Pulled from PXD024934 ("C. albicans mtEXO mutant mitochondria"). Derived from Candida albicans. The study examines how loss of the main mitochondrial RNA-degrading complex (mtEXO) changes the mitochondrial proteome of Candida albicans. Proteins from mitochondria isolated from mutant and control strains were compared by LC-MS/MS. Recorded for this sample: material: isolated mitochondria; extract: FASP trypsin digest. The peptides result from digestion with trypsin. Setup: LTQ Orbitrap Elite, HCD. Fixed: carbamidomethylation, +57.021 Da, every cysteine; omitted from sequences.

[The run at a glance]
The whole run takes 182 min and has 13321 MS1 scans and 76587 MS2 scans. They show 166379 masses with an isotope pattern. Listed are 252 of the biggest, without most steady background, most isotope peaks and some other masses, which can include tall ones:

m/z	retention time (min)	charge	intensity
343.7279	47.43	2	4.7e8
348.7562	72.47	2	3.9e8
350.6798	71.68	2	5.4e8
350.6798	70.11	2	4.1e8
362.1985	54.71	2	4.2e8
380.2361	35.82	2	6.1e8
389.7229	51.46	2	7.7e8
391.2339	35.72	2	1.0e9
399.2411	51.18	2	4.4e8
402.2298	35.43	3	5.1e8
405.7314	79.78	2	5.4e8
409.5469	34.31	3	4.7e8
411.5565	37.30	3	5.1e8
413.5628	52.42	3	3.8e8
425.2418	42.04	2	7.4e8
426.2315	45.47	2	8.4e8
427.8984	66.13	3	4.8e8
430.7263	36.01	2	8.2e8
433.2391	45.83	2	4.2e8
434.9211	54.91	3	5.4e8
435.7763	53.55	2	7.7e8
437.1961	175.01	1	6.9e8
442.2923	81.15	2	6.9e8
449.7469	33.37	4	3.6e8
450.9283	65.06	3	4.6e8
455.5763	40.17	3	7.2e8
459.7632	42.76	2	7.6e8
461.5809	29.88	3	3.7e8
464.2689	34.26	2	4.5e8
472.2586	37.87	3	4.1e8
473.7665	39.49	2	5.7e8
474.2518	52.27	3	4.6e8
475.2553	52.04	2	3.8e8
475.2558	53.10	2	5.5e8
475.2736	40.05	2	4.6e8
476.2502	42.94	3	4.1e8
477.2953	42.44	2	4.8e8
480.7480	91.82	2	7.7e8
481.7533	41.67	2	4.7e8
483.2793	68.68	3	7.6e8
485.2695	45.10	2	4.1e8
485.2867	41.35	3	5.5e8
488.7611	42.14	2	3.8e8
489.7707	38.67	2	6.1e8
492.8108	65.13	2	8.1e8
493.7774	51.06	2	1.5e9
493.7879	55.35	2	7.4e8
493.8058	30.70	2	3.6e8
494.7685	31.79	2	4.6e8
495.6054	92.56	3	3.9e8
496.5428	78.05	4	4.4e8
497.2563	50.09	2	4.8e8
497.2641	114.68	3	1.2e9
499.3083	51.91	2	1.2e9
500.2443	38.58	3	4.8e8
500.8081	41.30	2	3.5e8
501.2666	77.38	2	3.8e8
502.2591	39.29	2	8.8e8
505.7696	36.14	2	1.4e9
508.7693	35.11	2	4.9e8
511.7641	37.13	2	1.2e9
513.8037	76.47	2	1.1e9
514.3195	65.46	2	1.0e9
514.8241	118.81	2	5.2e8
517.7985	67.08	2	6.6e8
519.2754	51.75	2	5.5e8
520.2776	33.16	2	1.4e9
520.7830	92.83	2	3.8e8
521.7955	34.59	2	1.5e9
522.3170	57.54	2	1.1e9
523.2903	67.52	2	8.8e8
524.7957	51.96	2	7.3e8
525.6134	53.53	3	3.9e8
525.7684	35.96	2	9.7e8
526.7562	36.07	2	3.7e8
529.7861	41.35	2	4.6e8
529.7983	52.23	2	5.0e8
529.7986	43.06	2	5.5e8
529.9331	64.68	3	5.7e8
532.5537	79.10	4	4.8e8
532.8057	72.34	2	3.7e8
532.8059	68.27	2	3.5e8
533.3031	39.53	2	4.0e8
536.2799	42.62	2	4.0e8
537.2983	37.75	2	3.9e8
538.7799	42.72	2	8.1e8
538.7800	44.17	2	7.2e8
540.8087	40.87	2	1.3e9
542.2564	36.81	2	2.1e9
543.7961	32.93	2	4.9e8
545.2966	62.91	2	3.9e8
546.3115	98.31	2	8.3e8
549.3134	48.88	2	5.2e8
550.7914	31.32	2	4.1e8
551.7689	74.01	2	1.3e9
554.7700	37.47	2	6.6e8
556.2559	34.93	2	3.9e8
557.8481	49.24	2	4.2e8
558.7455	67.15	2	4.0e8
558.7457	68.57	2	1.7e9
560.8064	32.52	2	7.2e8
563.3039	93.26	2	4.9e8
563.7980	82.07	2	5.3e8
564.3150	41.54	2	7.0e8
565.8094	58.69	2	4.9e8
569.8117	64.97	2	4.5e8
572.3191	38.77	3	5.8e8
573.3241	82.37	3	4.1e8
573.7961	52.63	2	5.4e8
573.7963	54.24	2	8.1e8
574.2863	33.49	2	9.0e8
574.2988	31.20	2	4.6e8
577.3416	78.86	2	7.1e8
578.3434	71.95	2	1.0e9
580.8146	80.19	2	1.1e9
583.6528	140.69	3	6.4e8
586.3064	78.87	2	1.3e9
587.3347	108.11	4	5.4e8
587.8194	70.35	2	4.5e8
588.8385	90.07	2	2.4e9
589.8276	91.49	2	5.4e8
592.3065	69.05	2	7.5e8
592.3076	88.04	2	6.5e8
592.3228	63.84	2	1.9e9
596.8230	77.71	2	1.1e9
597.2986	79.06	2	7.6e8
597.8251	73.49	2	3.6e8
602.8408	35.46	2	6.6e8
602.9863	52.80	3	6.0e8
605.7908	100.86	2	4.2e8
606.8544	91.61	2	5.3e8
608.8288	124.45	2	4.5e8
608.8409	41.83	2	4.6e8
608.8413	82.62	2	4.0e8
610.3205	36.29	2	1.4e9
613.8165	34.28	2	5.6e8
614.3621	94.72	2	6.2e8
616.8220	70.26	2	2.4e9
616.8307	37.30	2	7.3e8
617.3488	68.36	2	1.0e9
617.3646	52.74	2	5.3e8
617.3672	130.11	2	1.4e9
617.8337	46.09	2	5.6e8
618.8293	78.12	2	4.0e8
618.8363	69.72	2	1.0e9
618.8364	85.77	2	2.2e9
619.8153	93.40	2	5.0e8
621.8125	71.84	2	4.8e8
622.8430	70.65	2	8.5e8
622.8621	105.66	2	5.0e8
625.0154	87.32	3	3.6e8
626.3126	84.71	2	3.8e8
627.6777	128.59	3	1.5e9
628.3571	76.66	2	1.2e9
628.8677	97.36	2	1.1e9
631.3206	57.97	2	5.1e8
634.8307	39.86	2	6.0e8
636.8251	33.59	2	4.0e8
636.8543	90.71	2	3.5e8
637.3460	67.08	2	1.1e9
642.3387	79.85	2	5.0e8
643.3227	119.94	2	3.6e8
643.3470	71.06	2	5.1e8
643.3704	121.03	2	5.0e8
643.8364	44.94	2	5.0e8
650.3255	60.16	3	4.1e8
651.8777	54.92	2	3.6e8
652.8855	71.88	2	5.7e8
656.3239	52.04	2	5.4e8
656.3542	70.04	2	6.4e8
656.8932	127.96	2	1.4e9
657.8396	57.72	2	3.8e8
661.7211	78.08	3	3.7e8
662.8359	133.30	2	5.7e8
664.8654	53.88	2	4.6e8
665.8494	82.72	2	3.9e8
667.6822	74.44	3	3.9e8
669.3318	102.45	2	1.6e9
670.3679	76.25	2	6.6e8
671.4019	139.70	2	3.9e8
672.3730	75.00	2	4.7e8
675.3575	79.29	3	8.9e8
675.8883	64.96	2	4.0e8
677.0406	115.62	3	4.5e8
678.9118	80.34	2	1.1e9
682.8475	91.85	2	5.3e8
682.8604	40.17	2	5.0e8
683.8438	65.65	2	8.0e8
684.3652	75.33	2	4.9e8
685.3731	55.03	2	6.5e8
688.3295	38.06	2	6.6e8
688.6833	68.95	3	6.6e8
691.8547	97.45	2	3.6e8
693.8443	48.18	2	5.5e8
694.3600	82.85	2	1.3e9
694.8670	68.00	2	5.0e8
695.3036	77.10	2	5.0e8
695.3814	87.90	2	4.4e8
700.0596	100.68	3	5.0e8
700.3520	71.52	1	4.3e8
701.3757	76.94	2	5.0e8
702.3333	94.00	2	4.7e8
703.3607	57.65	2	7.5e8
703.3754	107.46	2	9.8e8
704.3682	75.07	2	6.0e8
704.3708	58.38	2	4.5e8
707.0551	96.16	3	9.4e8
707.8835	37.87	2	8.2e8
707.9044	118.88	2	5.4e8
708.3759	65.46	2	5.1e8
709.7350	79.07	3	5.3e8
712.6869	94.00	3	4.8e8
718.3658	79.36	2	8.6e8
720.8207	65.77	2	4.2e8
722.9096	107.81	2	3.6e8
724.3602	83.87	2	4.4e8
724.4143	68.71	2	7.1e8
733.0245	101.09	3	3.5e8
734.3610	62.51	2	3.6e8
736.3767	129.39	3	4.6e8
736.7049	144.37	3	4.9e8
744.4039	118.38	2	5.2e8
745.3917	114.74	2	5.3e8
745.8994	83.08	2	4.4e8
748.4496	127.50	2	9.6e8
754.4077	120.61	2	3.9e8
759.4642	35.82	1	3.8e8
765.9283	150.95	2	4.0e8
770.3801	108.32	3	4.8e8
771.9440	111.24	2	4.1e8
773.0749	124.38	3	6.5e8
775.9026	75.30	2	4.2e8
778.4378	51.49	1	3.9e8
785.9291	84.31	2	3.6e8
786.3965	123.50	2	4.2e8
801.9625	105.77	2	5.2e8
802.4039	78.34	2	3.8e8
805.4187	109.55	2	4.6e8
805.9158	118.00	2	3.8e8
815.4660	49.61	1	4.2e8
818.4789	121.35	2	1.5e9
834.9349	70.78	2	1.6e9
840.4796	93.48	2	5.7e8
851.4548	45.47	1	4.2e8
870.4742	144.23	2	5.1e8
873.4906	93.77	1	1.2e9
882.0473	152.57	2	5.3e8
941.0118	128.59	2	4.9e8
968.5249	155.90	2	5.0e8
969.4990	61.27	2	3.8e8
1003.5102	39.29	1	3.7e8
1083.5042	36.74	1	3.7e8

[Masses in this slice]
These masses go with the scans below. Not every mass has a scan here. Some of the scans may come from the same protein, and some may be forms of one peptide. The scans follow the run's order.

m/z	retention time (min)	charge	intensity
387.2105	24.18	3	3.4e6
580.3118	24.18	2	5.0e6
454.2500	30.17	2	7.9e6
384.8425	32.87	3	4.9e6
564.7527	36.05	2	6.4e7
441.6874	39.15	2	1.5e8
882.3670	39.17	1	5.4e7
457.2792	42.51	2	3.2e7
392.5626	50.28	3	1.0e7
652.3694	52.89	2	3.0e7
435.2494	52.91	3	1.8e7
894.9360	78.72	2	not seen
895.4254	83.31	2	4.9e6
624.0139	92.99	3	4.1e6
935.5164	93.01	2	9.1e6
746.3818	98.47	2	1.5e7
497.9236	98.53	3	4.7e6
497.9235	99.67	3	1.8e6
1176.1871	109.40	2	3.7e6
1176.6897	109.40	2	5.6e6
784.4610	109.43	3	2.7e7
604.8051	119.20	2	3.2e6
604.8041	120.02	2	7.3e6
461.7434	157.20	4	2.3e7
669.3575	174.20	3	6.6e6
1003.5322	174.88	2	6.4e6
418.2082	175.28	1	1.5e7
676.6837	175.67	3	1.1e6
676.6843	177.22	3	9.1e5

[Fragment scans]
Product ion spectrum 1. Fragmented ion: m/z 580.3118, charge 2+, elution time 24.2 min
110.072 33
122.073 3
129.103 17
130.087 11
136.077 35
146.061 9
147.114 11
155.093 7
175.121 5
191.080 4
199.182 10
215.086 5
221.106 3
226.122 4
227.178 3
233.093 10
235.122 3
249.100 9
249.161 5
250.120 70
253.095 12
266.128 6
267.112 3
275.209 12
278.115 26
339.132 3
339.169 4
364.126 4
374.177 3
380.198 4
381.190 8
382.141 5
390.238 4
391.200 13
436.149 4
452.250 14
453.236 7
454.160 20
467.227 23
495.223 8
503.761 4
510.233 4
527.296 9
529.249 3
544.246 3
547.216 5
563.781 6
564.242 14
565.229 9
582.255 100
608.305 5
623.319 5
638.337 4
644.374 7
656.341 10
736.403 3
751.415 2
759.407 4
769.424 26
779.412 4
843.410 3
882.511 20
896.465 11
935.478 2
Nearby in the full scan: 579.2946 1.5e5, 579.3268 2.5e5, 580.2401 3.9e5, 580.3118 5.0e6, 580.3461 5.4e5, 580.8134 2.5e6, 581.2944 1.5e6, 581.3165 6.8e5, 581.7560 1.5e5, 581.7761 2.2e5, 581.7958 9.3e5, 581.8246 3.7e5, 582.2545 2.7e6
Call: NYIIEHDKK (near certain, 99%)
From: Acylglycerol lipase (CAALFM_C109980CA, A0A1D8PEQ8)
Identified fragments: {"110.072": "immonium H", "129.103": "y(1)-H2O+", "130.087": "y(1)-NH3+", "136.077": "immonium Y", "147.114": "y(1)+", "199.182": "int. II-CO", "227.178": "int. II", "249.100": "int. EH-H2O", "250.120": "a(2)+", "253.095": "int. HD", "267.112": "int. EH", "275.209": "y(2)+", "278.115": "b(2)+", "364.126": "int. EHD-H2O", "374.177": "b(3)-NH3+", "380.198": "int. IEH", "381.190": "int. HDK", "382.141": "int. EHD", "390.238": "y(3)+", "391.200": "b(3)+", "495.223": "int. IEHD", "510.233": "int. EHDK", "527.296": "y(4)+", "656.341": "y(5)+", "751.415": "y(6)-H2O+", "769.424": "y(6)+", "882.511": "y(7)+"}

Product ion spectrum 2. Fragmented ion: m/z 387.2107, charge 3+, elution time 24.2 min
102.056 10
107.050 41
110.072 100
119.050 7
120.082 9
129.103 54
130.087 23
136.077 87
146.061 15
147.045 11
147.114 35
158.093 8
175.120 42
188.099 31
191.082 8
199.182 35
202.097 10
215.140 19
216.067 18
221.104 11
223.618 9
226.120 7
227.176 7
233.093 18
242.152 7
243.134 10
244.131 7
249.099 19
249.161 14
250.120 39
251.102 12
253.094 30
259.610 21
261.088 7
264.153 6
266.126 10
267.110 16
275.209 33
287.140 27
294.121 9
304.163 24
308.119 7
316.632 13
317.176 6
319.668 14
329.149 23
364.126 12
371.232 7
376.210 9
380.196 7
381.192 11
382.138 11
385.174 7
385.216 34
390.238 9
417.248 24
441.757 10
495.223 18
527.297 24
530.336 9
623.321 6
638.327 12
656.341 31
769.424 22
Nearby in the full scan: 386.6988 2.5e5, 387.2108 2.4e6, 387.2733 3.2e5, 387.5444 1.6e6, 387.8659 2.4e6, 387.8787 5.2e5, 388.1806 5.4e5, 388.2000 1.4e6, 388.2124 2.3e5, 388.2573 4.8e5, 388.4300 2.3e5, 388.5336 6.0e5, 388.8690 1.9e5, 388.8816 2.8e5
Same neutral mass as scan 1, in a different charge state and at about the same time. The peaks in common include scan 1's y(1)+, y(2)+, y(3)+, y(4)+, y(5)+ and y(6)+.
Call: NYIIEHDKK (near certain, 99%)
From: Acylglycerol lipase (CAALFM_C109980CA, A0A1D8PEQ8)
Identified fragments: {"102.056": "immonium E", "110.072": "immonium H", "129.103": "y(1)-H2O+", "130.087": "y(1)-NH3+", "136.077": "immonium Y", "147.114": "y(1)+", "199.182": "int. II-CO", "215.140": "int. IE-CO", "227.176": "int. II", "243.134": "int. IE", "244.131": "int. DK", "249.099": "int. EH-H2O", "250.120": "a(2)+", "253.094": "int. HD", "261.088": "b(2)-NH3+", "264.153": "y(4)++", "267.110": "int. EH", "275.209": "y(2)+", "319.668": "y(5)-H2O++", "364.126": "int. EHD-H2O", "376.210": "y(6)-H2O++", "380.196": "int. IEH", "381.192": "int. HDK", "382.138": "int. EHD", "385.216": "y(6)++", "390.238": "y(3)+", "441.757": "y(7)++", "495.223": "int. IEHD", "527.297": "y(4)+", "638.327": "y(5)-H2O+", "656.341": "y(5)+", "769.424": "y(6)+"}

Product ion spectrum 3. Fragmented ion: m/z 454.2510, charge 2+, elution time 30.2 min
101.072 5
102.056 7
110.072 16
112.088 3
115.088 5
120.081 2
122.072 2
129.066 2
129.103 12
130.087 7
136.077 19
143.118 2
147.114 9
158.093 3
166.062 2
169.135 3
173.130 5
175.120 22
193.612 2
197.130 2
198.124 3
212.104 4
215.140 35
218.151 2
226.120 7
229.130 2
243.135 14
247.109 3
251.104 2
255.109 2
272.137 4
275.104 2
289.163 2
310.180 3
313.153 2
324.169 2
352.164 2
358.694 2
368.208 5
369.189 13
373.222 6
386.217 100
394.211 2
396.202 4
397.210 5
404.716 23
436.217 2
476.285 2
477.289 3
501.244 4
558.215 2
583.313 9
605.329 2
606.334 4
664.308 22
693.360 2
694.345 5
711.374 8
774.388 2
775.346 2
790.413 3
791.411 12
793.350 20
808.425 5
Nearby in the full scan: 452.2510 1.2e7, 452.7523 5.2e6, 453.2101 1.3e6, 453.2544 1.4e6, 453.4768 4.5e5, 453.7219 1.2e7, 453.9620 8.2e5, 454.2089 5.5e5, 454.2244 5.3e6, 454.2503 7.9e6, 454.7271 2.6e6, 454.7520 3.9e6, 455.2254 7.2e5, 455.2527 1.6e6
Call: VPQSVSYK (near certain, 99%)
From: Acylglycerol lipase (CAALFM_C109980CA, A0A1D8PEQ8)
Identified fragments: {"101.072": "immonium Q", "129.103": "y(1)-H2O+", "130.087": "y(1)-NH3+", "136.077": "immonium Y", "147.114": "y(1)+", "169.135": "a(2)+", "197.130": "b(2)+", "310.180": "y(2)+", "313.153": "int. PQS", "394.211": "b(4)-H2O+", "396.202": "y(7)-NH3++", "397.210": "y(3)+", "404.716": "y(7)++", "583.313": "y(5)+", "693.360": "y(6)-H2O+", "694.345": "y(6)-NH3+", "711.374": "y(6)+", "790.413": "y(7)-H2O+", "808.425": "y(7)+"}

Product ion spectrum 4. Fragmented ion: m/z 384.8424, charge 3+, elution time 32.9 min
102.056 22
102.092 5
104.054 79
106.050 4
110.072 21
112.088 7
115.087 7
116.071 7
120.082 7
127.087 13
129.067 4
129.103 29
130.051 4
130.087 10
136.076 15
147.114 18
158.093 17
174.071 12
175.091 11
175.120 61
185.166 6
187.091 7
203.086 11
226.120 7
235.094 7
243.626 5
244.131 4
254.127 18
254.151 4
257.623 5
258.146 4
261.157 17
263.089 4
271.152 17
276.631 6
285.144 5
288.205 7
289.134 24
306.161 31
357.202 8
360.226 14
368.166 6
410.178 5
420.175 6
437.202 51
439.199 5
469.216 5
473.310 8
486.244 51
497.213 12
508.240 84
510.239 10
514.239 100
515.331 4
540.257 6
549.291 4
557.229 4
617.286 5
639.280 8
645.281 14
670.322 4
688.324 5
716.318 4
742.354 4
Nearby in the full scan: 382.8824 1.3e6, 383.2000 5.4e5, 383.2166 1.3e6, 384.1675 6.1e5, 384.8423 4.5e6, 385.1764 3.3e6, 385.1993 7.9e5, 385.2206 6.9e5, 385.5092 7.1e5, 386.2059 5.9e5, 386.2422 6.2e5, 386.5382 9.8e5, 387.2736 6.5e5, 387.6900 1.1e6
Call: NRNEMAMMR (near certain, 99%)
From: Cytochrome b-c1 complex reductase subunit, mitochondrial (COR1, A0A1D8PP59)
Identified fragments: {"102.056": "immonium E", "104.054": "immonium M", "112.088": "immonium R-NH3", "158.093": "y(1)-NH3+", "175.091": "int. MA-CO", "175.120": "y(1)+", "203.086": "int. MA", "235.094": "int. MM-CO", "254.127": "b(2)-NH3+", "257.623": "b(4)++", "263.089": "int. MM", "271.152": "b(2)+", "289.134": "y(2)-NH3+", "306.161": "y(2)+", "357.202": "a(3)+", "368.166": "b(3)-NH3+", "420.175": "y(3)-NH3+", "437.202": "y(3)+", "486.244": "a(4)+", "497.213": "b(4)-NH3+", "508.240": "y(4)+", "514.239": "b(4)+", "617.286": "a(5)+", "639.280": "y(5)+", "645.281": "b(5)+", "688.324": "a(6)+", "716.318": "b(6)+"}

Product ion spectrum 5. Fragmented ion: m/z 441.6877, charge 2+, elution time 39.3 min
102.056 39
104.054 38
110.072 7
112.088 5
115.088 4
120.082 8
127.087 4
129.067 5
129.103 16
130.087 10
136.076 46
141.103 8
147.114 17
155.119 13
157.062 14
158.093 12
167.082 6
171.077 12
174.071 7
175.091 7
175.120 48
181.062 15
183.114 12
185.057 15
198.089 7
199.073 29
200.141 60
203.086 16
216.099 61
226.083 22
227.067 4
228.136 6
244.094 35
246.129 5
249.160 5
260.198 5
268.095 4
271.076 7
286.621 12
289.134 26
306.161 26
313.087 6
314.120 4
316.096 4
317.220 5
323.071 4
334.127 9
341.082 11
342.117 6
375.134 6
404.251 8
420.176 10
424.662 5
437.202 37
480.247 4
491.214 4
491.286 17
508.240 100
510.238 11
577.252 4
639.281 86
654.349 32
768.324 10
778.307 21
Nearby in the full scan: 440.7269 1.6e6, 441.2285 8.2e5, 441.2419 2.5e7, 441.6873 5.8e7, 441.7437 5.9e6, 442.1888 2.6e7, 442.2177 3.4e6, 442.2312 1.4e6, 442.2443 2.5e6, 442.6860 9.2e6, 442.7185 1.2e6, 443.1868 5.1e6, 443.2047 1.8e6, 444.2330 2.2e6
Compared with scan 4, the neutral mass is about 270.14 Da lighter. The peaks in common include that scan's y(1)+, y(2)+, y(3)+, y(4)+ and y(5)+. Shifted by that mass: scan 4's b(4)+ to 244.094 (b(2)+ here), b(5)+ to 375.134 (b(3)+ here).
Call: NEMAMMR (near certain, 99%)
From: Cytochrome b-c1 complex reductase subunit, mitochondrial (COR1, A0A1D8PP59)
Identified fragments: {"102.056": "immonium E", "104.054": "immonium M", "112.088": "immonium R-NH3", "158.093": "y(1)-NH3+", "175.091": "int. MA-CO", "175.120": "y(1)+", "203.086": "int. MA", "216.099": "a(2)+", "226.083": "b(2)-H2O+", "227.067": "b(2)-NH3+", "244.094": "b(2)+", "289.134": "y(2)-NH3+", "306.161": "y(2)+", "334.127": "int. MAM", "375.134": "b(3)+", "420.176": "y(3)-NH3+", "437.202": "y(3)+", "491.214": "y(4)-NH3+", "508.240": "y(4)+", "639.281": "y(5)+", "768.324": "y(6)+"}

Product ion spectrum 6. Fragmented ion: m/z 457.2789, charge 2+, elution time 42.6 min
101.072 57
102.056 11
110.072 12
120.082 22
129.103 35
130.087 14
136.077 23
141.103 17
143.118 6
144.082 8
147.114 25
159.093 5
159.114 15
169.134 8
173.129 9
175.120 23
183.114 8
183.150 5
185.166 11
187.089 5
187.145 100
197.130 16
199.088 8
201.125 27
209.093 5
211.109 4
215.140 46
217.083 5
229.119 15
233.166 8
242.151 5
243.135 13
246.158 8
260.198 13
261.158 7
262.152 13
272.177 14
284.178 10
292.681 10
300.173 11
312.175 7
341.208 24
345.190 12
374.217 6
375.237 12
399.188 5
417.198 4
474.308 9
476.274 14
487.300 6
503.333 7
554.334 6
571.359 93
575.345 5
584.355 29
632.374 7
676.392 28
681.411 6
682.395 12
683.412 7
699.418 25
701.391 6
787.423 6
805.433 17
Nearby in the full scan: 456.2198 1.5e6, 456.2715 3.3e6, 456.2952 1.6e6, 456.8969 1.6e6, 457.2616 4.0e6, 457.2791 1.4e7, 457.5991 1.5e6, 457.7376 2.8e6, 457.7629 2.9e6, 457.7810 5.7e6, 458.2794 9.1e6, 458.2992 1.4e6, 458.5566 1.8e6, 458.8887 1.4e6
Call: TLQPVISR (near certain, 99%)
From: Acylglycerol lipase (CAALFM_C109980CA, A0A1D8PEQ8)
Identified fragments: {"101.072": "immonium Q", "175.120": "y(1)+", "187.145": "a(2)+", "197.130": "b(2)-H2O+", "215.140": "b(2)+", "262.152": "y(2)+", "341.208": "y(6)-H2O++", "375.237": "y(3)+", "474.308": "y(4)+", "554.334": "y(5)-NH3+", "571.359": "y(5)+", "681.411": "y(6)-H2O+", "682.395": "y(6)-NH3+", "699.418": "y(6)+"}

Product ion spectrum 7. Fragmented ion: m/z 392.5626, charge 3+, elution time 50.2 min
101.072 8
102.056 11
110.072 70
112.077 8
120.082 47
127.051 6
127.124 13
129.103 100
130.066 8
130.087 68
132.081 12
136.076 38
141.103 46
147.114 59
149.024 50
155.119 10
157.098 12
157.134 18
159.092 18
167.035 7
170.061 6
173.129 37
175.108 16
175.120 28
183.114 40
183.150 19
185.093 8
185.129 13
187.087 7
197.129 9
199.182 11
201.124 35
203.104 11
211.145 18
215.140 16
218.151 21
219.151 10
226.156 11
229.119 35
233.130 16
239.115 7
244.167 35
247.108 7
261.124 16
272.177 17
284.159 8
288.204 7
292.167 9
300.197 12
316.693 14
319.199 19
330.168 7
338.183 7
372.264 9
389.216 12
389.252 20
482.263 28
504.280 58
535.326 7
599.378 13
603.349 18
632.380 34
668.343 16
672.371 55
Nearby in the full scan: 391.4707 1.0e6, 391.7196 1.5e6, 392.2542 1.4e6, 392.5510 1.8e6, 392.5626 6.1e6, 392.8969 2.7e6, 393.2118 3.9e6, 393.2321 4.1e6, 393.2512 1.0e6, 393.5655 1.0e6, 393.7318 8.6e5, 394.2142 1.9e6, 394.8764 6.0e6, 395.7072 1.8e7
Call: TTVEIPYKPK (near certain, 99%)
From: Acylglycerol lipase (CAALFM_C109980CA, A0A1D8PEQ8)
Identified fragments: {"102.056": "immonium E", "129.103": "y(1)-H2O+", "130.087": "y(1)-NH3+", "136.076": "immonium Y", "147.114": "y(1)+", "175.108": "a(2)+", "185.093": "b(2)-H2O+", "203.104": "b(2)+", "226.156": "y(2)-H2O+", "244.167": "y(2)+", "284.159": "b(3)-H2O+", "316.693": "y(5)++", "330.168": "int. TVE", "372.264": "y(3)+", "535.326": "y(4)+", "632.380": "y(5)+"}

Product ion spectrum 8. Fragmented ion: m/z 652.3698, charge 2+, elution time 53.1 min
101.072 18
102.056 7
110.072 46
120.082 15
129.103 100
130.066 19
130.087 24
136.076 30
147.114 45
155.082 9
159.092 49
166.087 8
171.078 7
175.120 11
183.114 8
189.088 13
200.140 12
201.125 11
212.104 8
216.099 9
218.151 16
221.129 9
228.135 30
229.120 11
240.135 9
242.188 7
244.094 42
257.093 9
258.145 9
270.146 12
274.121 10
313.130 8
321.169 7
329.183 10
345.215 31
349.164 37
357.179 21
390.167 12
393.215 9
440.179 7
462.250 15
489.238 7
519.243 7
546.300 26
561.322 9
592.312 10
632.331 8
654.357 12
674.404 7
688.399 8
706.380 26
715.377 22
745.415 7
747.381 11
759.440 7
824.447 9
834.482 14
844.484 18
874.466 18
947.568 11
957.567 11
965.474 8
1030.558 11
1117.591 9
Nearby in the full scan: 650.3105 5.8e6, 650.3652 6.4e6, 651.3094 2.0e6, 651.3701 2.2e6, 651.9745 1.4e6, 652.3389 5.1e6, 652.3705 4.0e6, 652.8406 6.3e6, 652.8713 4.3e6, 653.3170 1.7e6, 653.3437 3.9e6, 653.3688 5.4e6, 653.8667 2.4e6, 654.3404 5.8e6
Call: GDALLKPEYVAK (near certain, 99%)
From: Acylglycerol lipase (CAALFM_C109980CA, A0A1D8PEQ8)
Identified fragments: {"102.056": "immonium E", "129.103": "y(1)-H2O+", "130.087": "y(1)-NH3+", "136.076": "immonium Y", "147.114": "y(1)+", "200.140": "y(2)-H2O+", "201.125": "y(2)-NH3+", "216.099": "a(3)+", "218.151": "y(2)+", "244.094": "b(3)+", "329.183": "a(4)+", "357.179": "b(4)+", "390.167": "int. PEY", "489.238": "int. PEYV", "706.380": "y(6)+", "834.482": "y(7)+", "947.568": "y(8)+"}

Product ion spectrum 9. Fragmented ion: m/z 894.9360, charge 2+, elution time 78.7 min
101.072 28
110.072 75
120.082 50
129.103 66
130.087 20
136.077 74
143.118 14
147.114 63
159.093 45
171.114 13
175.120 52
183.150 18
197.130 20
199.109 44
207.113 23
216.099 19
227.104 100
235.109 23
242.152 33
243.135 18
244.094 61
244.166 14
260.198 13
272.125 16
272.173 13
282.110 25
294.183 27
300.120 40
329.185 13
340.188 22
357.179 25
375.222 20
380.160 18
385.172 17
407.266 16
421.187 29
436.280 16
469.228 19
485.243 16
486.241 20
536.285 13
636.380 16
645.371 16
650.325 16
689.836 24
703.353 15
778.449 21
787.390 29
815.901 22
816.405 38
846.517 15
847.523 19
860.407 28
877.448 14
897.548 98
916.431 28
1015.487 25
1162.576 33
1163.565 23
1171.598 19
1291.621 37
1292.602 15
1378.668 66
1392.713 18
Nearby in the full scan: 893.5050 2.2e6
Call: GTPEIEFVEHNGANFK (near certain, 99%)
From: Acylglycerol lipase (CAALFM_C109980CA, A0A1D8PEQ8)
Identified fragments: {"110.072": "immonium H", "120.082": "immonium F", "129.103": "y(1)-H2O+", "130.087": "y(1)-NH3+", "147.114": "y(1)+", "294.183": "y(2)+", "340.188": "int. PEI", "357.179": "a(4)+", "385.172": "b(4)+", "536.285": "y(5)+", "650.325": "y(6)+", "787.390": "y(7)+", "815.901": "y(14)++", "816.405": "y(14)++ isotope", "916.431": "y(8)+", "1015.487": "y(9)+", "1162.576": "y(10)+", "1291.621": "y(11)+", "1292.602": "b(12)-H2O+"}

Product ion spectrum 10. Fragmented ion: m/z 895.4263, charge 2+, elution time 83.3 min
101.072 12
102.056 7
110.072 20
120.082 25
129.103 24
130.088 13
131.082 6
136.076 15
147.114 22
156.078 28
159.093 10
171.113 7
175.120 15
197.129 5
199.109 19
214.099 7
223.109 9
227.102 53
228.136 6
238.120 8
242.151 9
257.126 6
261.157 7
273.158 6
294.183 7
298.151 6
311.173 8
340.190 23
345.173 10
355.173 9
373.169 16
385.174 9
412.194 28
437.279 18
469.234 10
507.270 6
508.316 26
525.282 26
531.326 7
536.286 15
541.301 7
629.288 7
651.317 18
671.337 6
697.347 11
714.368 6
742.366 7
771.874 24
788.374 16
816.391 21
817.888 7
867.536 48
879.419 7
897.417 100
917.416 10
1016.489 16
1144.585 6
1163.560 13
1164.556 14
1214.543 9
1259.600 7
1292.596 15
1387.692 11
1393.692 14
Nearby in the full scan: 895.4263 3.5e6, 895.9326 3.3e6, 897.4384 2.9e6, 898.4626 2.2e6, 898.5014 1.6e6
Compared with scan 9, this peptide measures about 0.98 Da heavier. The peaks in common include that scan's b(4)+, y(1)+, y(2)+ and y(5)+. Moved by the same mass: that scan's y(6)+ to 651.317, y(7)+ to 788.374, y(8)+ to 917.416, y(9)+ to 1016.489, y(10)+ to 1163.560.
Call: GTPEIEFVEHN(deam)GANFK (near certain, 99%)
From: Acylglycerol lipase (CAALFM_C109980CA, A0A1D8PEQ8)
Identified fragments: {"102.056": "immonium E", "110.072": "immonium H", "120.082": "immonium F", "129.103": "y(1)-H2O+", "130.088": "y(1)-NH3+", "131.082": "a(2)+", "147.114": "y(1)+", "228.136": "a(3)+", "238.120": "b(3)-H2O+", "294.183": "y(2)+", "340.190": "int. PEI", "385.174": "b(4)+", "469.234": "int. PEIE", "536.286": "y(5)+", "651.317": "y(6)+", "788.374": "y(7)+", "816.391": "y(14)++", "917.416": "y(8)+", "1016.489": "y(9)+", "1163.560": "y(10)+", "1164.556": "y(10)+ isotope", "1292.596": "y(11)+"}

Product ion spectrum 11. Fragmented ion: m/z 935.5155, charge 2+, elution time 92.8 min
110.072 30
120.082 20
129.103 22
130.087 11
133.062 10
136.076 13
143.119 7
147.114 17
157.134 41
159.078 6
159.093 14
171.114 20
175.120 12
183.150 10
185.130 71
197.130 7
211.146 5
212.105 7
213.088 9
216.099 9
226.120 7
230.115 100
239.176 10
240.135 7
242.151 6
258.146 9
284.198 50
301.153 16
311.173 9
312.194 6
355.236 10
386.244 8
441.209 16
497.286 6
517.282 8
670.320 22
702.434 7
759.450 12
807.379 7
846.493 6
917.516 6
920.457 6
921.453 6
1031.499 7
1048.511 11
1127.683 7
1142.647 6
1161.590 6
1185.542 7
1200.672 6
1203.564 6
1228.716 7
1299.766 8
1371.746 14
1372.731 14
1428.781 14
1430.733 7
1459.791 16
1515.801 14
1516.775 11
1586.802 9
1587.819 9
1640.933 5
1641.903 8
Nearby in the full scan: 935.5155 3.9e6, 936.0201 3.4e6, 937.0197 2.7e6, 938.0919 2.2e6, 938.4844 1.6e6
Call: AIVASGPLIQLHPNTQPN (near certain, 99%)
From: Acylglycerol lipase (CAALFM_C109980CA, A0A1D8PEQ8)
Identified fragments: {"110.072": "immonium H", "133.062": "y(1)+", "143.119": "int. VA-CO", "157.134": "a(2)+", "159.078": "int. AS", "171.114": "int. VA", "183.150": "int. PL-CO", "185.130": "b(2)+", "211.146": "int. PL", "212.105": "y(2)-H2O+", "213.088": "y(2)-NH3+", "216.099": "int. NT", "226.120": "int. QP", "230.115": "y(2)+", "240.135": "int. VAS-H2O", "242.151": "int. IQ", "258.146": "int. VAS", "284.198": "b(3)+", "355.236": "b(4)+", "441.209": "y(4)-H2O+", "670.320": "y(6)+", "702.434": "int. PLIQLH", "807.379": "y(7)+", "920.457": "y(8)+", "921.453": "y(8)+ isotope", "1031.499": "y(9)-NH3+", "1371.746": "y(12)+", "1515.801": "y(14)+", "1640.933": "b(16)+"}

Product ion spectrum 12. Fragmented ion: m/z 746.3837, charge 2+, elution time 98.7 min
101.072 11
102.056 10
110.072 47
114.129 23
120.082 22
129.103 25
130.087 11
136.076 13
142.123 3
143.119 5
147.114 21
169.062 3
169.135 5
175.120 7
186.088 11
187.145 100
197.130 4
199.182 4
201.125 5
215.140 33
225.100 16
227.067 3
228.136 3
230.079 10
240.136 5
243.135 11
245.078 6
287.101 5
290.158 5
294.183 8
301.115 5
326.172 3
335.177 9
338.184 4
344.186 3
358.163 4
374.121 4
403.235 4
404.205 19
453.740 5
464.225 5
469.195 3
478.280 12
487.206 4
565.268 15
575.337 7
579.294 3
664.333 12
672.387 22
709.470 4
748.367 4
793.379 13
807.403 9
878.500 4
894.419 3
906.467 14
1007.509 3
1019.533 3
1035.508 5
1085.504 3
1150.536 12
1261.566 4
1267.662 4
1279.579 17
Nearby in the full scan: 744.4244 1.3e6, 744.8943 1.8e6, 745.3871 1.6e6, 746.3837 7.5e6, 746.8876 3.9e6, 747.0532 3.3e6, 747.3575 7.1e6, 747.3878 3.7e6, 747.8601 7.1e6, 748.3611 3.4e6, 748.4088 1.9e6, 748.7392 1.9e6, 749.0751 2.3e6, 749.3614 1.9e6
Call: HSLFIENDELFK (near certain, 99%)
From: Acylglycerol lipase (CAALFM_C109980CA, A0A1D8PEQ8)
Identified fragments: {"102.056": "immonium E", "110.072": "immonium H", "120.082": "immonium F", "129.103": "y(1)-H2O+", "130.087": "y(1)-NH3+", "147.114": "y(1)+", "225.100": "b(2)+", "294.183": "y(2)+", "338.184": "b(3)+", "358.163": "int. DEL", "894.419": "y(7)+", "1007.509": "y(8)+", "1085.504": "b(9)+", "1267.662": "y(10)+"}
Looks chimeric with: TLEDELEVTEGMK (2+), giving b(2)+ 215.140, y(3)+ 335.177, b(3)+ 344.186, y(5)+ 565.268, y(6)+ 664.333, y(7)+ 793.379, y(8)+ 906.467, y(9)+ 1035.508, y(10)+ 1150.536, y(11)+ 1279.579

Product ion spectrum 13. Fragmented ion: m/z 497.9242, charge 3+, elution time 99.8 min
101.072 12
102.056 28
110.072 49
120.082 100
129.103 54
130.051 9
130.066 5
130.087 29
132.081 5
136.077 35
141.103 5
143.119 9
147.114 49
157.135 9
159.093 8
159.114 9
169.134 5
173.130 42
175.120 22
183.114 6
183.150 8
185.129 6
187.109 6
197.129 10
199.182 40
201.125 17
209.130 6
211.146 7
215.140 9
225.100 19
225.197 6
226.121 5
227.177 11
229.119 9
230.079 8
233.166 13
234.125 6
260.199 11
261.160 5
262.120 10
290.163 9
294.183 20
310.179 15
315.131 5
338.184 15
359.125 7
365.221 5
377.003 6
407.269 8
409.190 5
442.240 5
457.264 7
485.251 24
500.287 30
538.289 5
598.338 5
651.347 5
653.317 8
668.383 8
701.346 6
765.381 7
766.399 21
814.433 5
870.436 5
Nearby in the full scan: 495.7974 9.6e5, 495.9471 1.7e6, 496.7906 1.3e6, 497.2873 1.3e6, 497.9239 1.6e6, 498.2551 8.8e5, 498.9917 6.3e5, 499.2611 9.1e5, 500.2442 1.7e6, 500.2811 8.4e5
The same neutral mass as scan 12, in a different charge state. The peaks in common include that scan's b(2)+, b(3)+, y(1)+ and y(2)+.
Call: HSLFIENDELFK (near certain, 99%)
From: Acylglycerol lipase (CAALFM_C109980CA, A0A1D8PEQ8)
Identified fragments: {"102.056": "immonium E", "110.072": "immonium H", "120.082": "immonium F", "129.103": "y(1)-H2O+", "130.087": "y(1)-NH3+", "147.114": "y(1)+", "225.100": "b(2)+", "234.125": "b(4)-H2O++", "294.183": "y(2)+", "338.184": "b(3)+", "359.125": "int. END", "407.269": "y(3)+", "485.251": "b(4)+", "598.338": "b(5)+", "765.381": "y(6)+"}

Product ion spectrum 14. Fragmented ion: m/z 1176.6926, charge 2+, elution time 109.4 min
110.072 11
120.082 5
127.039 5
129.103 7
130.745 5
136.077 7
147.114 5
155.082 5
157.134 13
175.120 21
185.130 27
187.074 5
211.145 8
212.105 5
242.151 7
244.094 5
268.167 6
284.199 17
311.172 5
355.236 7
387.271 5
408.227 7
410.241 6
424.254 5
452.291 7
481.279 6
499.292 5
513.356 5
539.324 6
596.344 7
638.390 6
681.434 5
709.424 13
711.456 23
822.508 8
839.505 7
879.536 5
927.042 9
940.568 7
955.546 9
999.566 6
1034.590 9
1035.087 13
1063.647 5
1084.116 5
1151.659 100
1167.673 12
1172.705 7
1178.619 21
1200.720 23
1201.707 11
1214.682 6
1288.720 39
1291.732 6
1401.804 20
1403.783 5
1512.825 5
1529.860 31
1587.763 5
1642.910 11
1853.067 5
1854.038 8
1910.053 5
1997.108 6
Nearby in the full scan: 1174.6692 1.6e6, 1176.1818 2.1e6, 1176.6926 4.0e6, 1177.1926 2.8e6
Call: AIVASGPLIQLHPNTQPNIVLR picked at isotope +1 (near certain, 99%)
From: Acylglycerol lipase (CAALFM_C109980CA, A0A1D8PEQ8)
Identified fragments: {"110.072": "immonium H", "155.082": "int. GP", "157.134": "a(2)+", "175.120": "y(1)+", "185.130": "b(2)+", "211.145": "int. PL", "212.105": "int. PN", "242.151": "int. IQ", "268.167": "int. GPL", "284.199": "b(3)+", "355.236": "b(4)+", "387.271": "y(3)+", "424.254": "b(5)-H2O+", "452.291": "int. PLIQ", "481.279": "b(6)-H2O+", "499.292": "b(6)+", "596.344": "b(7)+", "681.434": "a(8)+", "709.424": "b(8)+", "711.456": "y(6)+", "822.508": "b(9)+", "839.505": "y(7)+", "927.042": "y(16)++", "940.568": "y(8)+", "955.546": "y(17)++", "1034.590": "y(19)++", "1035.087": "y(19)++ isotope", "1063.647": "b(11)+", "1084.116": "y(20)++", "1151.659": "y(10)+", "1167.673": "precursor-NH3++", "1200.720": "b(12)+", "1288.720": "y(11)+", "1401.804": "y(12)+", "1512.825": "b(15)+", "1529.860": "y(13)+", "1642.910": "y(14)+", "1853.067": "y(16)+", "1997.108": "y(18)+"}

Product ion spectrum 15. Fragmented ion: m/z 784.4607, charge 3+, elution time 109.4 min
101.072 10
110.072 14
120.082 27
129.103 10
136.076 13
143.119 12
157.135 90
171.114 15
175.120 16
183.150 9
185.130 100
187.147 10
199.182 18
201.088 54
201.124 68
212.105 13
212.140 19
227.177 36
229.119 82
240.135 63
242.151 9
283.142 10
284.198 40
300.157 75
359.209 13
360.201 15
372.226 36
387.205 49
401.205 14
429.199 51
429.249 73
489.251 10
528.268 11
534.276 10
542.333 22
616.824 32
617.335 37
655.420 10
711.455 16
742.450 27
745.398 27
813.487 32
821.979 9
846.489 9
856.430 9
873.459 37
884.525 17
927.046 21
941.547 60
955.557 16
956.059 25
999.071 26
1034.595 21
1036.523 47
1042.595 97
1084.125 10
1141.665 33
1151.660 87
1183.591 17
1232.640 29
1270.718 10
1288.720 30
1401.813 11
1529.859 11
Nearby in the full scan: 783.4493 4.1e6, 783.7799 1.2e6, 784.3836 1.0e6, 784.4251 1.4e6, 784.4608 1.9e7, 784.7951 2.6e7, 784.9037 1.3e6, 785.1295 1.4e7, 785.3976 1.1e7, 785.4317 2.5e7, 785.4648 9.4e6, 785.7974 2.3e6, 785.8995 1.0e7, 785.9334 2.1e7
Compared with scan 11, this peptide measures about 481.34 Da heavier. Shared peaks include that scan's b(2)+ and b(3)+. Moved by the same mass: scan 11's y(2)+ to 711.455 (y(6)+ here), y(6)+ to 1151.660 (y(10)+ here), y(7)+ to 1288.720 (y(11)+ here), y(8)+ to 1401.813 (y(12)+ here).
Call: AIVASGPLIQLHPNTQPNIVLR (near certain, 99%)
From: Acylglycerol lipase (CAALFM_C109980CA, A0A1D8PEQ8)
Identified fragments: {"101.072": "immonium Q", "110.072": "immonium H", "157.135": "a(2)+", "175.120": "y(1)+", "185.130": "b(2)+", "284.198": "b(3)+", "711.455": "y(6)+", "821.979": "y(14)++", "927.046": "y(16)++", "955.557": "y(17)++", "956.059": "y(17)++ isotope", "999.071": "y(18)++", "1034.595": "y(19)++", "1084.125": "y(20)++", "1151.660": "y(10)+", "1270.718": "y(11)-H2O+", "1288.720": "y(11)+", "1401.813": "y(12)+", "1529.859": "y(13)+"}
Looks chimeric with: DLAEVTGAASLIGPGAK (2+), giving b(2)+ 229.119, b(3)+ 300.157, y(4)+ 372.226, b(4)+ 429.199, y(5)+ 429.249, b(5)+ 528.268, y(6)+ 542.333, y(7)+ 655.420, y(8)+ 742.450, y(9)+ 813.487, y(10)+ 884.525, y(11)+ 941.547, y(12)+ 1042.595, y(13)+ 1141.665

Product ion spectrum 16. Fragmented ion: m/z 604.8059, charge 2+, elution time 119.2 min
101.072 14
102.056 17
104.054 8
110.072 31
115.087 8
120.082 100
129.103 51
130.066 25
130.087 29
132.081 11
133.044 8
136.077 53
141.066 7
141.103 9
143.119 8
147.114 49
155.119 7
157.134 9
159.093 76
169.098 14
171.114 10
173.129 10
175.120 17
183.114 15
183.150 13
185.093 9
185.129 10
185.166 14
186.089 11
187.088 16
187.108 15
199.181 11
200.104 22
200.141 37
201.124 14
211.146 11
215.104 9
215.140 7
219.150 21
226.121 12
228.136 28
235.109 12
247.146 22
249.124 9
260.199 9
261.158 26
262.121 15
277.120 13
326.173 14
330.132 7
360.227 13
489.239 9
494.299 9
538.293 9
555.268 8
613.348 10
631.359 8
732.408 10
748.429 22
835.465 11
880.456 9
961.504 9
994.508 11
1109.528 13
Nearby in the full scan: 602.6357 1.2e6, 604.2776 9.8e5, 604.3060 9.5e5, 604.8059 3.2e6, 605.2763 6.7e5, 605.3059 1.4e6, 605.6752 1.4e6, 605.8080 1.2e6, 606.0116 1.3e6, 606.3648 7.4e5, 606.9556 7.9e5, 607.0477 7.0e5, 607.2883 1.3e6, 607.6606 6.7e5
Call: VDDFTHFSLK (near certain, 99%)
From: Cytochrome b-c1 complex reductase subunit, mitochondrial (COR1, A0A1D8PP59)
Identified fragments: {"110.072": "immonium H", "120.082": "immonium F", "129.103": "y(1)-H2O+", "130.087": "y(1)-NH3+", "147.114": "y(1)+", "187.108": "a(2)+", "215.104": "b(2)+", "260.199": "y(2)+", "330.132": "b(3)+", "489.239": "y(8)-NH3++", "494.299": "y(4)+", "555.268": "y(9)++", "613.348": "y(5)-H2O+", "631.359": "y(5)+", "732.408": "y(6)+", "994.508": "y(8)+", "1109.528": "y(9)+"}

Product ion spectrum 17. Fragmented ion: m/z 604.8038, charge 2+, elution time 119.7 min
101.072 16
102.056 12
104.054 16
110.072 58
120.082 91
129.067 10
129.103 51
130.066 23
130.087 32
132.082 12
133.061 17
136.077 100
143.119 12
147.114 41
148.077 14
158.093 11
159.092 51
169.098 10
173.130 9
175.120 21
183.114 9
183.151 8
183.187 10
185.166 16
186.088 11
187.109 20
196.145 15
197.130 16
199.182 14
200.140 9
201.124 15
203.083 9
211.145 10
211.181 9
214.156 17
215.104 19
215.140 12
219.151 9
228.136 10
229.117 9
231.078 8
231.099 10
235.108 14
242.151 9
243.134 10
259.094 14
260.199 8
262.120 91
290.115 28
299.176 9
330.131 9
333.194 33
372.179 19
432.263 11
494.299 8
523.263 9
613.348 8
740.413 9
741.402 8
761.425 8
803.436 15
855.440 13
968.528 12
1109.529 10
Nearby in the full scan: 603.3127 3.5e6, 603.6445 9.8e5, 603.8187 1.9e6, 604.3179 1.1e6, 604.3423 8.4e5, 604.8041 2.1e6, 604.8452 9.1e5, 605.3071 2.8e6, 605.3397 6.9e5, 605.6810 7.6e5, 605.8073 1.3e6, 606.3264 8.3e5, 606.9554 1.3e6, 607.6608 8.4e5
Same precursor as scan 16. The peaks in common include scan 16's b(2)+, b(3)+, y(1)+, y(2)+, y(4)+ and y(9)+.
Call: VDDFTHFSLK (likely, 80%) / something unlisted (long shot, 20%)
From: Cytochrome b-c1 complex reductase subunit, mitochondrial (COR1, A0A1D8PP59), if the peptide is right
Identified fragments: {"110.072": "immonium H", "120.082": "immonium F", "129.103": "y(1)-H2O+", "130.087": "y(1)-NH3+", "147.114": "y(1)+", "187.109": "a(2)+", "215.104": "b(2)+", "260.199": "y(2)+", "330.131": "b(3)+", "494.299": "y(4)+", "613.348": "y(5)-H2O+", "1109.529": "y(9)+"}

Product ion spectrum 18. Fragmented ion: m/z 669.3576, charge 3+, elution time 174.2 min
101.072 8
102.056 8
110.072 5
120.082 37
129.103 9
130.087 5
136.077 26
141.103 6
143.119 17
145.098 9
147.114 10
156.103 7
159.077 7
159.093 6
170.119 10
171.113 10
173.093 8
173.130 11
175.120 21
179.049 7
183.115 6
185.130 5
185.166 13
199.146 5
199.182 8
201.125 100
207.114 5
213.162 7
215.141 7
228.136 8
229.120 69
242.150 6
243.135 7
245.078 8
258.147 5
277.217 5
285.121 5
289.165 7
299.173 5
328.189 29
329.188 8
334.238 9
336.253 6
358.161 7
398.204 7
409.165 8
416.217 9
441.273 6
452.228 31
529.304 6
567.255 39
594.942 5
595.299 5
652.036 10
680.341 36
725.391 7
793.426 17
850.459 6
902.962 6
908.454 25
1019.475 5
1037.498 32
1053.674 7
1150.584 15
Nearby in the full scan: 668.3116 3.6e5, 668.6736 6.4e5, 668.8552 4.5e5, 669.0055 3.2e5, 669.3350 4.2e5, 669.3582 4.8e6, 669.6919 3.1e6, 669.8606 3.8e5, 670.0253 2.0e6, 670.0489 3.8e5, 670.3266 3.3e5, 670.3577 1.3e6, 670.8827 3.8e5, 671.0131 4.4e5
Call: DIVISGTGLIEDLLDYNR (near certain, 99%)
From: Cytochrome b-c1 complex reductase subunit, mitochondrial (COR1, A0A1D8PP59)
Identified fragments: {"102.056": "immonium E", "136.077": "immonium Y", "143.119": "int. GL-CO", "159.077": "int. GT", "171.113": "int. GL", "175.120": "y(1)+", "185.166": "int. IV-CO", "201.125": "a(2)+", "213.162": "int. IV", "215.141": "int. IE-CO", "229.120": "b(2)+", "243.135": "int. IE", "245.078": "int. ED", "258.147": "int. ISG", "289.165": "y(2)+", "328.189": "b(3)+", "358.161": "int. IED", "441.273": "b(4)+", "452.228": "y(3)+", "567.255": "y(4)+", "680.341": "y(5)+", "725.391": "b(8)-H2O+", "793.426": "y(6)+", "908.454": "y(7)+", "1037.498": "y(8)+", "1150.584": "y(9)+"}

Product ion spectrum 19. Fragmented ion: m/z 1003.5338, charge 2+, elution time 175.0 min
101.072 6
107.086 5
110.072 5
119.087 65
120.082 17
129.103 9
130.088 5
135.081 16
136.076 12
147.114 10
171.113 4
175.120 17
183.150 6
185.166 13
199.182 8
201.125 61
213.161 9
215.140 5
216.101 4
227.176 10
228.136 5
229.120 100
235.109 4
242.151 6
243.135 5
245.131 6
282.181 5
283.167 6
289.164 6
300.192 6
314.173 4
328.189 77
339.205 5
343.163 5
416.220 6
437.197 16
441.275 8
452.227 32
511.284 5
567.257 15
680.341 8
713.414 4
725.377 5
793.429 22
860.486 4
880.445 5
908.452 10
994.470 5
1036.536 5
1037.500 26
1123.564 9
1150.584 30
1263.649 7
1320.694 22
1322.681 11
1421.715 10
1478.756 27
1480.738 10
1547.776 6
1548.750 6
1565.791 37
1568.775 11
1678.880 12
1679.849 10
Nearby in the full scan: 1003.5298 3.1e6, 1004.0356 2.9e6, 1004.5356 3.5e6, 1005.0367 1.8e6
Same neutral mass as scan 18, at another charge. Recurring here: that scan's y(2)+, y(3)+, y(4)+, y(5)+, y(6)+, y(7)+, y(8)+ and y(9)+.
Call: DIVISGTGLIEDLLDYNR (near certain, 99%)
From: Cytochrome b-c1 complex reductase subunit, mitochondrial (COR1, A0A1D8PP59)
Identified fragments: {"136.076": "immonium Y", "171.113": "int. GL", "175.120": "y(1)+", "185.166": "int. IV-CO", "199.182": "int. LI-CO", "201.125": "a(2)+", "213.161": "int. IV", "215.140": "int. IE-CO", "216.101": "int. GTG", "227.176": "int. LI", "229.120": "b(2)+", "243.135": "int. IE", "289.164": "y(2)+", "300.192": "a(3)+", "328.189": "b(3)+", "441.275": "b(4)+", "452.227": "y(3)+", "567.257": "y(4)+", "680.341": "y(5)+", "725.377": "b(8)-H2O+", "793.429": "y(6)+", "908.452": "y(7)+", "1037.500": "y(8)+", "1150.584": "y(9)+", "1263.649": "y(10)+", "1320.694": "y(11)+", "1478.756": "y(13)+", "1547.776": "y(14)-H2O+", "1548.750": "y(14)-NH3+", "1565.791": "y(14)+", "1678.880": "y(15)+"}

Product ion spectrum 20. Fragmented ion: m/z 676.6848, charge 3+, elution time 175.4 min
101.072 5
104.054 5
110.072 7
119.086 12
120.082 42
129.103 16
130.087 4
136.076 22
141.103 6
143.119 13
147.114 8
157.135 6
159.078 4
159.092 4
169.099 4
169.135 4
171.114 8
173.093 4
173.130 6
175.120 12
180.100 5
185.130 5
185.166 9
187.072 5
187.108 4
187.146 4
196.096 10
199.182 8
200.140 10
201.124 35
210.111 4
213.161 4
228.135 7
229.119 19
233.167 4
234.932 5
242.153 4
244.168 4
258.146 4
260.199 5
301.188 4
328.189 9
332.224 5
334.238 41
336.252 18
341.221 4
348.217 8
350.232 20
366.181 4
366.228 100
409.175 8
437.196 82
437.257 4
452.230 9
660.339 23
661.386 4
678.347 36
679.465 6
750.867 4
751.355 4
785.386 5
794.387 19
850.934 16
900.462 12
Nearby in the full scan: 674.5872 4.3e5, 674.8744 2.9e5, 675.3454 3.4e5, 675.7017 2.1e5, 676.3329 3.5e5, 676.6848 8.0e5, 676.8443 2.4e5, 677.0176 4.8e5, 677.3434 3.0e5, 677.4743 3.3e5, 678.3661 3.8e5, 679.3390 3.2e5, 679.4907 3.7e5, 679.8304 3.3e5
Call: not identified

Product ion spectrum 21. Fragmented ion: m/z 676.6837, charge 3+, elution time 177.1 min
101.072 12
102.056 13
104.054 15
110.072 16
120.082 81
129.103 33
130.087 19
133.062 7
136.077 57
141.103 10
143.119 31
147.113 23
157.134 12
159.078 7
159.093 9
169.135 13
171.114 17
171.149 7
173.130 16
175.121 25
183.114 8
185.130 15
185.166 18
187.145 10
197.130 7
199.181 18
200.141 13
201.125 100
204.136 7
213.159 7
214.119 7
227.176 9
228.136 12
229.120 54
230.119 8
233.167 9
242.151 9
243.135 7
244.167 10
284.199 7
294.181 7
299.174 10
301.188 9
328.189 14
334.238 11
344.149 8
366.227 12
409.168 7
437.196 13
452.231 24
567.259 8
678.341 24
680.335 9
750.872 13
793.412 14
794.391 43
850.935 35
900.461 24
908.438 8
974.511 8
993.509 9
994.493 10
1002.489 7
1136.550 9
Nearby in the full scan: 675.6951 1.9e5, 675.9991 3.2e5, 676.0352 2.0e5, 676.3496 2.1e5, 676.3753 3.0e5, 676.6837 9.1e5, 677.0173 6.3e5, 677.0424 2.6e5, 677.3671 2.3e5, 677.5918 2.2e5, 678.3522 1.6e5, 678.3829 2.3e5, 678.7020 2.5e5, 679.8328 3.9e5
Against scan 19, the neutral mass is about 21.98 Da heavier. The peaks in common include that scan's b(2)+, b(3)+, y(1)+, y(3)+, y(4)+, y(5)+, y(6)+ and y(7)+.
Call: DIVISGTGLIEDLLDYNR with a sodium ion in place of a proton (+21.982 Da); the site is not settled (very likely, 90%)
From: Cytochrome b-c1 complex reductase subunit, mitochondrial (COR1, A0A1D8PP59)
Identified fragments: {"136.077": "immonium Y", "175.121": "y(1)+", "201.125": "a(2)+", "229.120": "b(2)+", "284.199": "int. GLI", "328.189": "b(3)+", "452.231": "y(3)+", "567.259": "y(4)+", "680.335": "y(5)+", "750.872": "y(13)++", "793.412": "y(6)+", "794.391": "y(14)++", "850.935": "y(15)++", "900.461": "y(16)++", "908.438": "y(7)+"}

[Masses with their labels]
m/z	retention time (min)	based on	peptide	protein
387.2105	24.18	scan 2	NYIIEHDKK	Acylglycerol lipase (A0A1D8PEQ8)
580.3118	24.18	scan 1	NYIIEHDKK	Acylglycerol lipase (A0A1D8PEQ8)
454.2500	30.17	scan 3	VPQSVSYK	Acylglycerol lipase (A0A1D8PEQ8)
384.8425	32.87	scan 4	NRNEMAMMR	COR1
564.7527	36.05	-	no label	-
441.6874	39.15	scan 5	NEMAMMR	COR1
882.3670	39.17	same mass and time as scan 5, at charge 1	NEMAMMR	COR1
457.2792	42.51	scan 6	TLQPVISR	Acylglycerol lipase (A0A1D8PEQ8)
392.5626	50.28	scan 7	TTVEIPYKPK	Acylglycerol lipase (A0A1D8PEQ8)
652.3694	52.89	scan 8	GDALLKPEYVAK	Acylglycerol lipase (A0A1D8PEQ8)
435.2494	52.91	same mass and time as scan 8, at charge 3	GDALLKPEYVAK	Acylglycerol lipase (A0A1D8PEQ8)
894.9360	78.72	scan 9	GTPEIEFVEHNGANFK	Acylglycerol lipase (A0A1D8PEQ8)
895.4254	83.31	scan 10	GTPEIEFVEHN(deam)GANFK	Acylglycerol lipase (A0A1D8PEQ8)
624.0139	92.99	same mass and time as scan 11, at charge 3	AIVASGPLIQLHPNTQPN	Acylglycerol lipase (A0A1D8PEQ8)
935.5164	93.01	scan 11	AIVASGPLIQLHPNTQPN	Acylglycerol lipase (A0A1D8PEQ8)
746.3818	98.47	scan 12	HSLFIENDELFK	Acylglycerol lipase (A0A1D8PEQ8)
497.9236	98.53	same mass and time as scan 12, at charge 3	HSLFIENDELFK	Acylglycerol lipase (A0A1D8PEQ8)
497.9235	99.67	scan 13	HSLFIENDELFK	Acylglycerol lipase (A0A1D8PEQ8)
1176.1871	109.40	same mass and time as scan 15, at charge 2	AIVASGPLIQLHPNTQPNIVLR	Acylglycerol lipase (A0A1D8PEQ8)
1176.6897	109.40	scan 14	AIVASGPLIQLHPNTQPNIVLR picked at isotope +1	Acylglycerol lipase (A0A1D8PEQ8)
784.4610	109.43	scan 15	AIVASGPLIQLHPNTQPNIVLR	Acylglycerol lipase (A0A1D8PEQ8)
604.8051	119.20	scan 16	VDDFTHFSLK	COR1
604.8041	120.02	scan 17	VDDFTHFSLK (uncertain)	COR1, if the peptide is right
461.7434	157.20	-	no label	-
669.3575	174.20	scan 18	DIVISGTGLIEDLLDYNR	COR1
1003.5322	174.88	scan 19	DIVISGTGLIEDLLDYNR	COR1
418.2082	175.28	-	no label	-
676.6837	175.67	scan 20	no label	-
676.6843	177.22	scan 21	DIVISGTGLIEDLLDYNR, carrying a sodium ion in place of a proton (+21.982 Da) at an undetermined site	COR1

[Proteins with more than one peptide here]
- Scans 1, 2, 3, 6, 7, 8, 9, 10, 11, 12, 13, 14 and 15: 9 peptides of Acylglycerol lipase (CAALFM_C109980CA, A0A1D8PEQ8). These scans cover residues 2-27, 33-40, 146-175, 199-207, 222-233 and 280-291 of its 304 residues.
- Scans 4, 5, 16, 18, 19 and 21: 4 peptides of Cytochrome b-c1 complex reductase subunit, mitochondrial (COR1, A0A1D8PP59). These scans cover residues 324-333 and 412-438 of its 439 residues. Scan 17 may belong here too.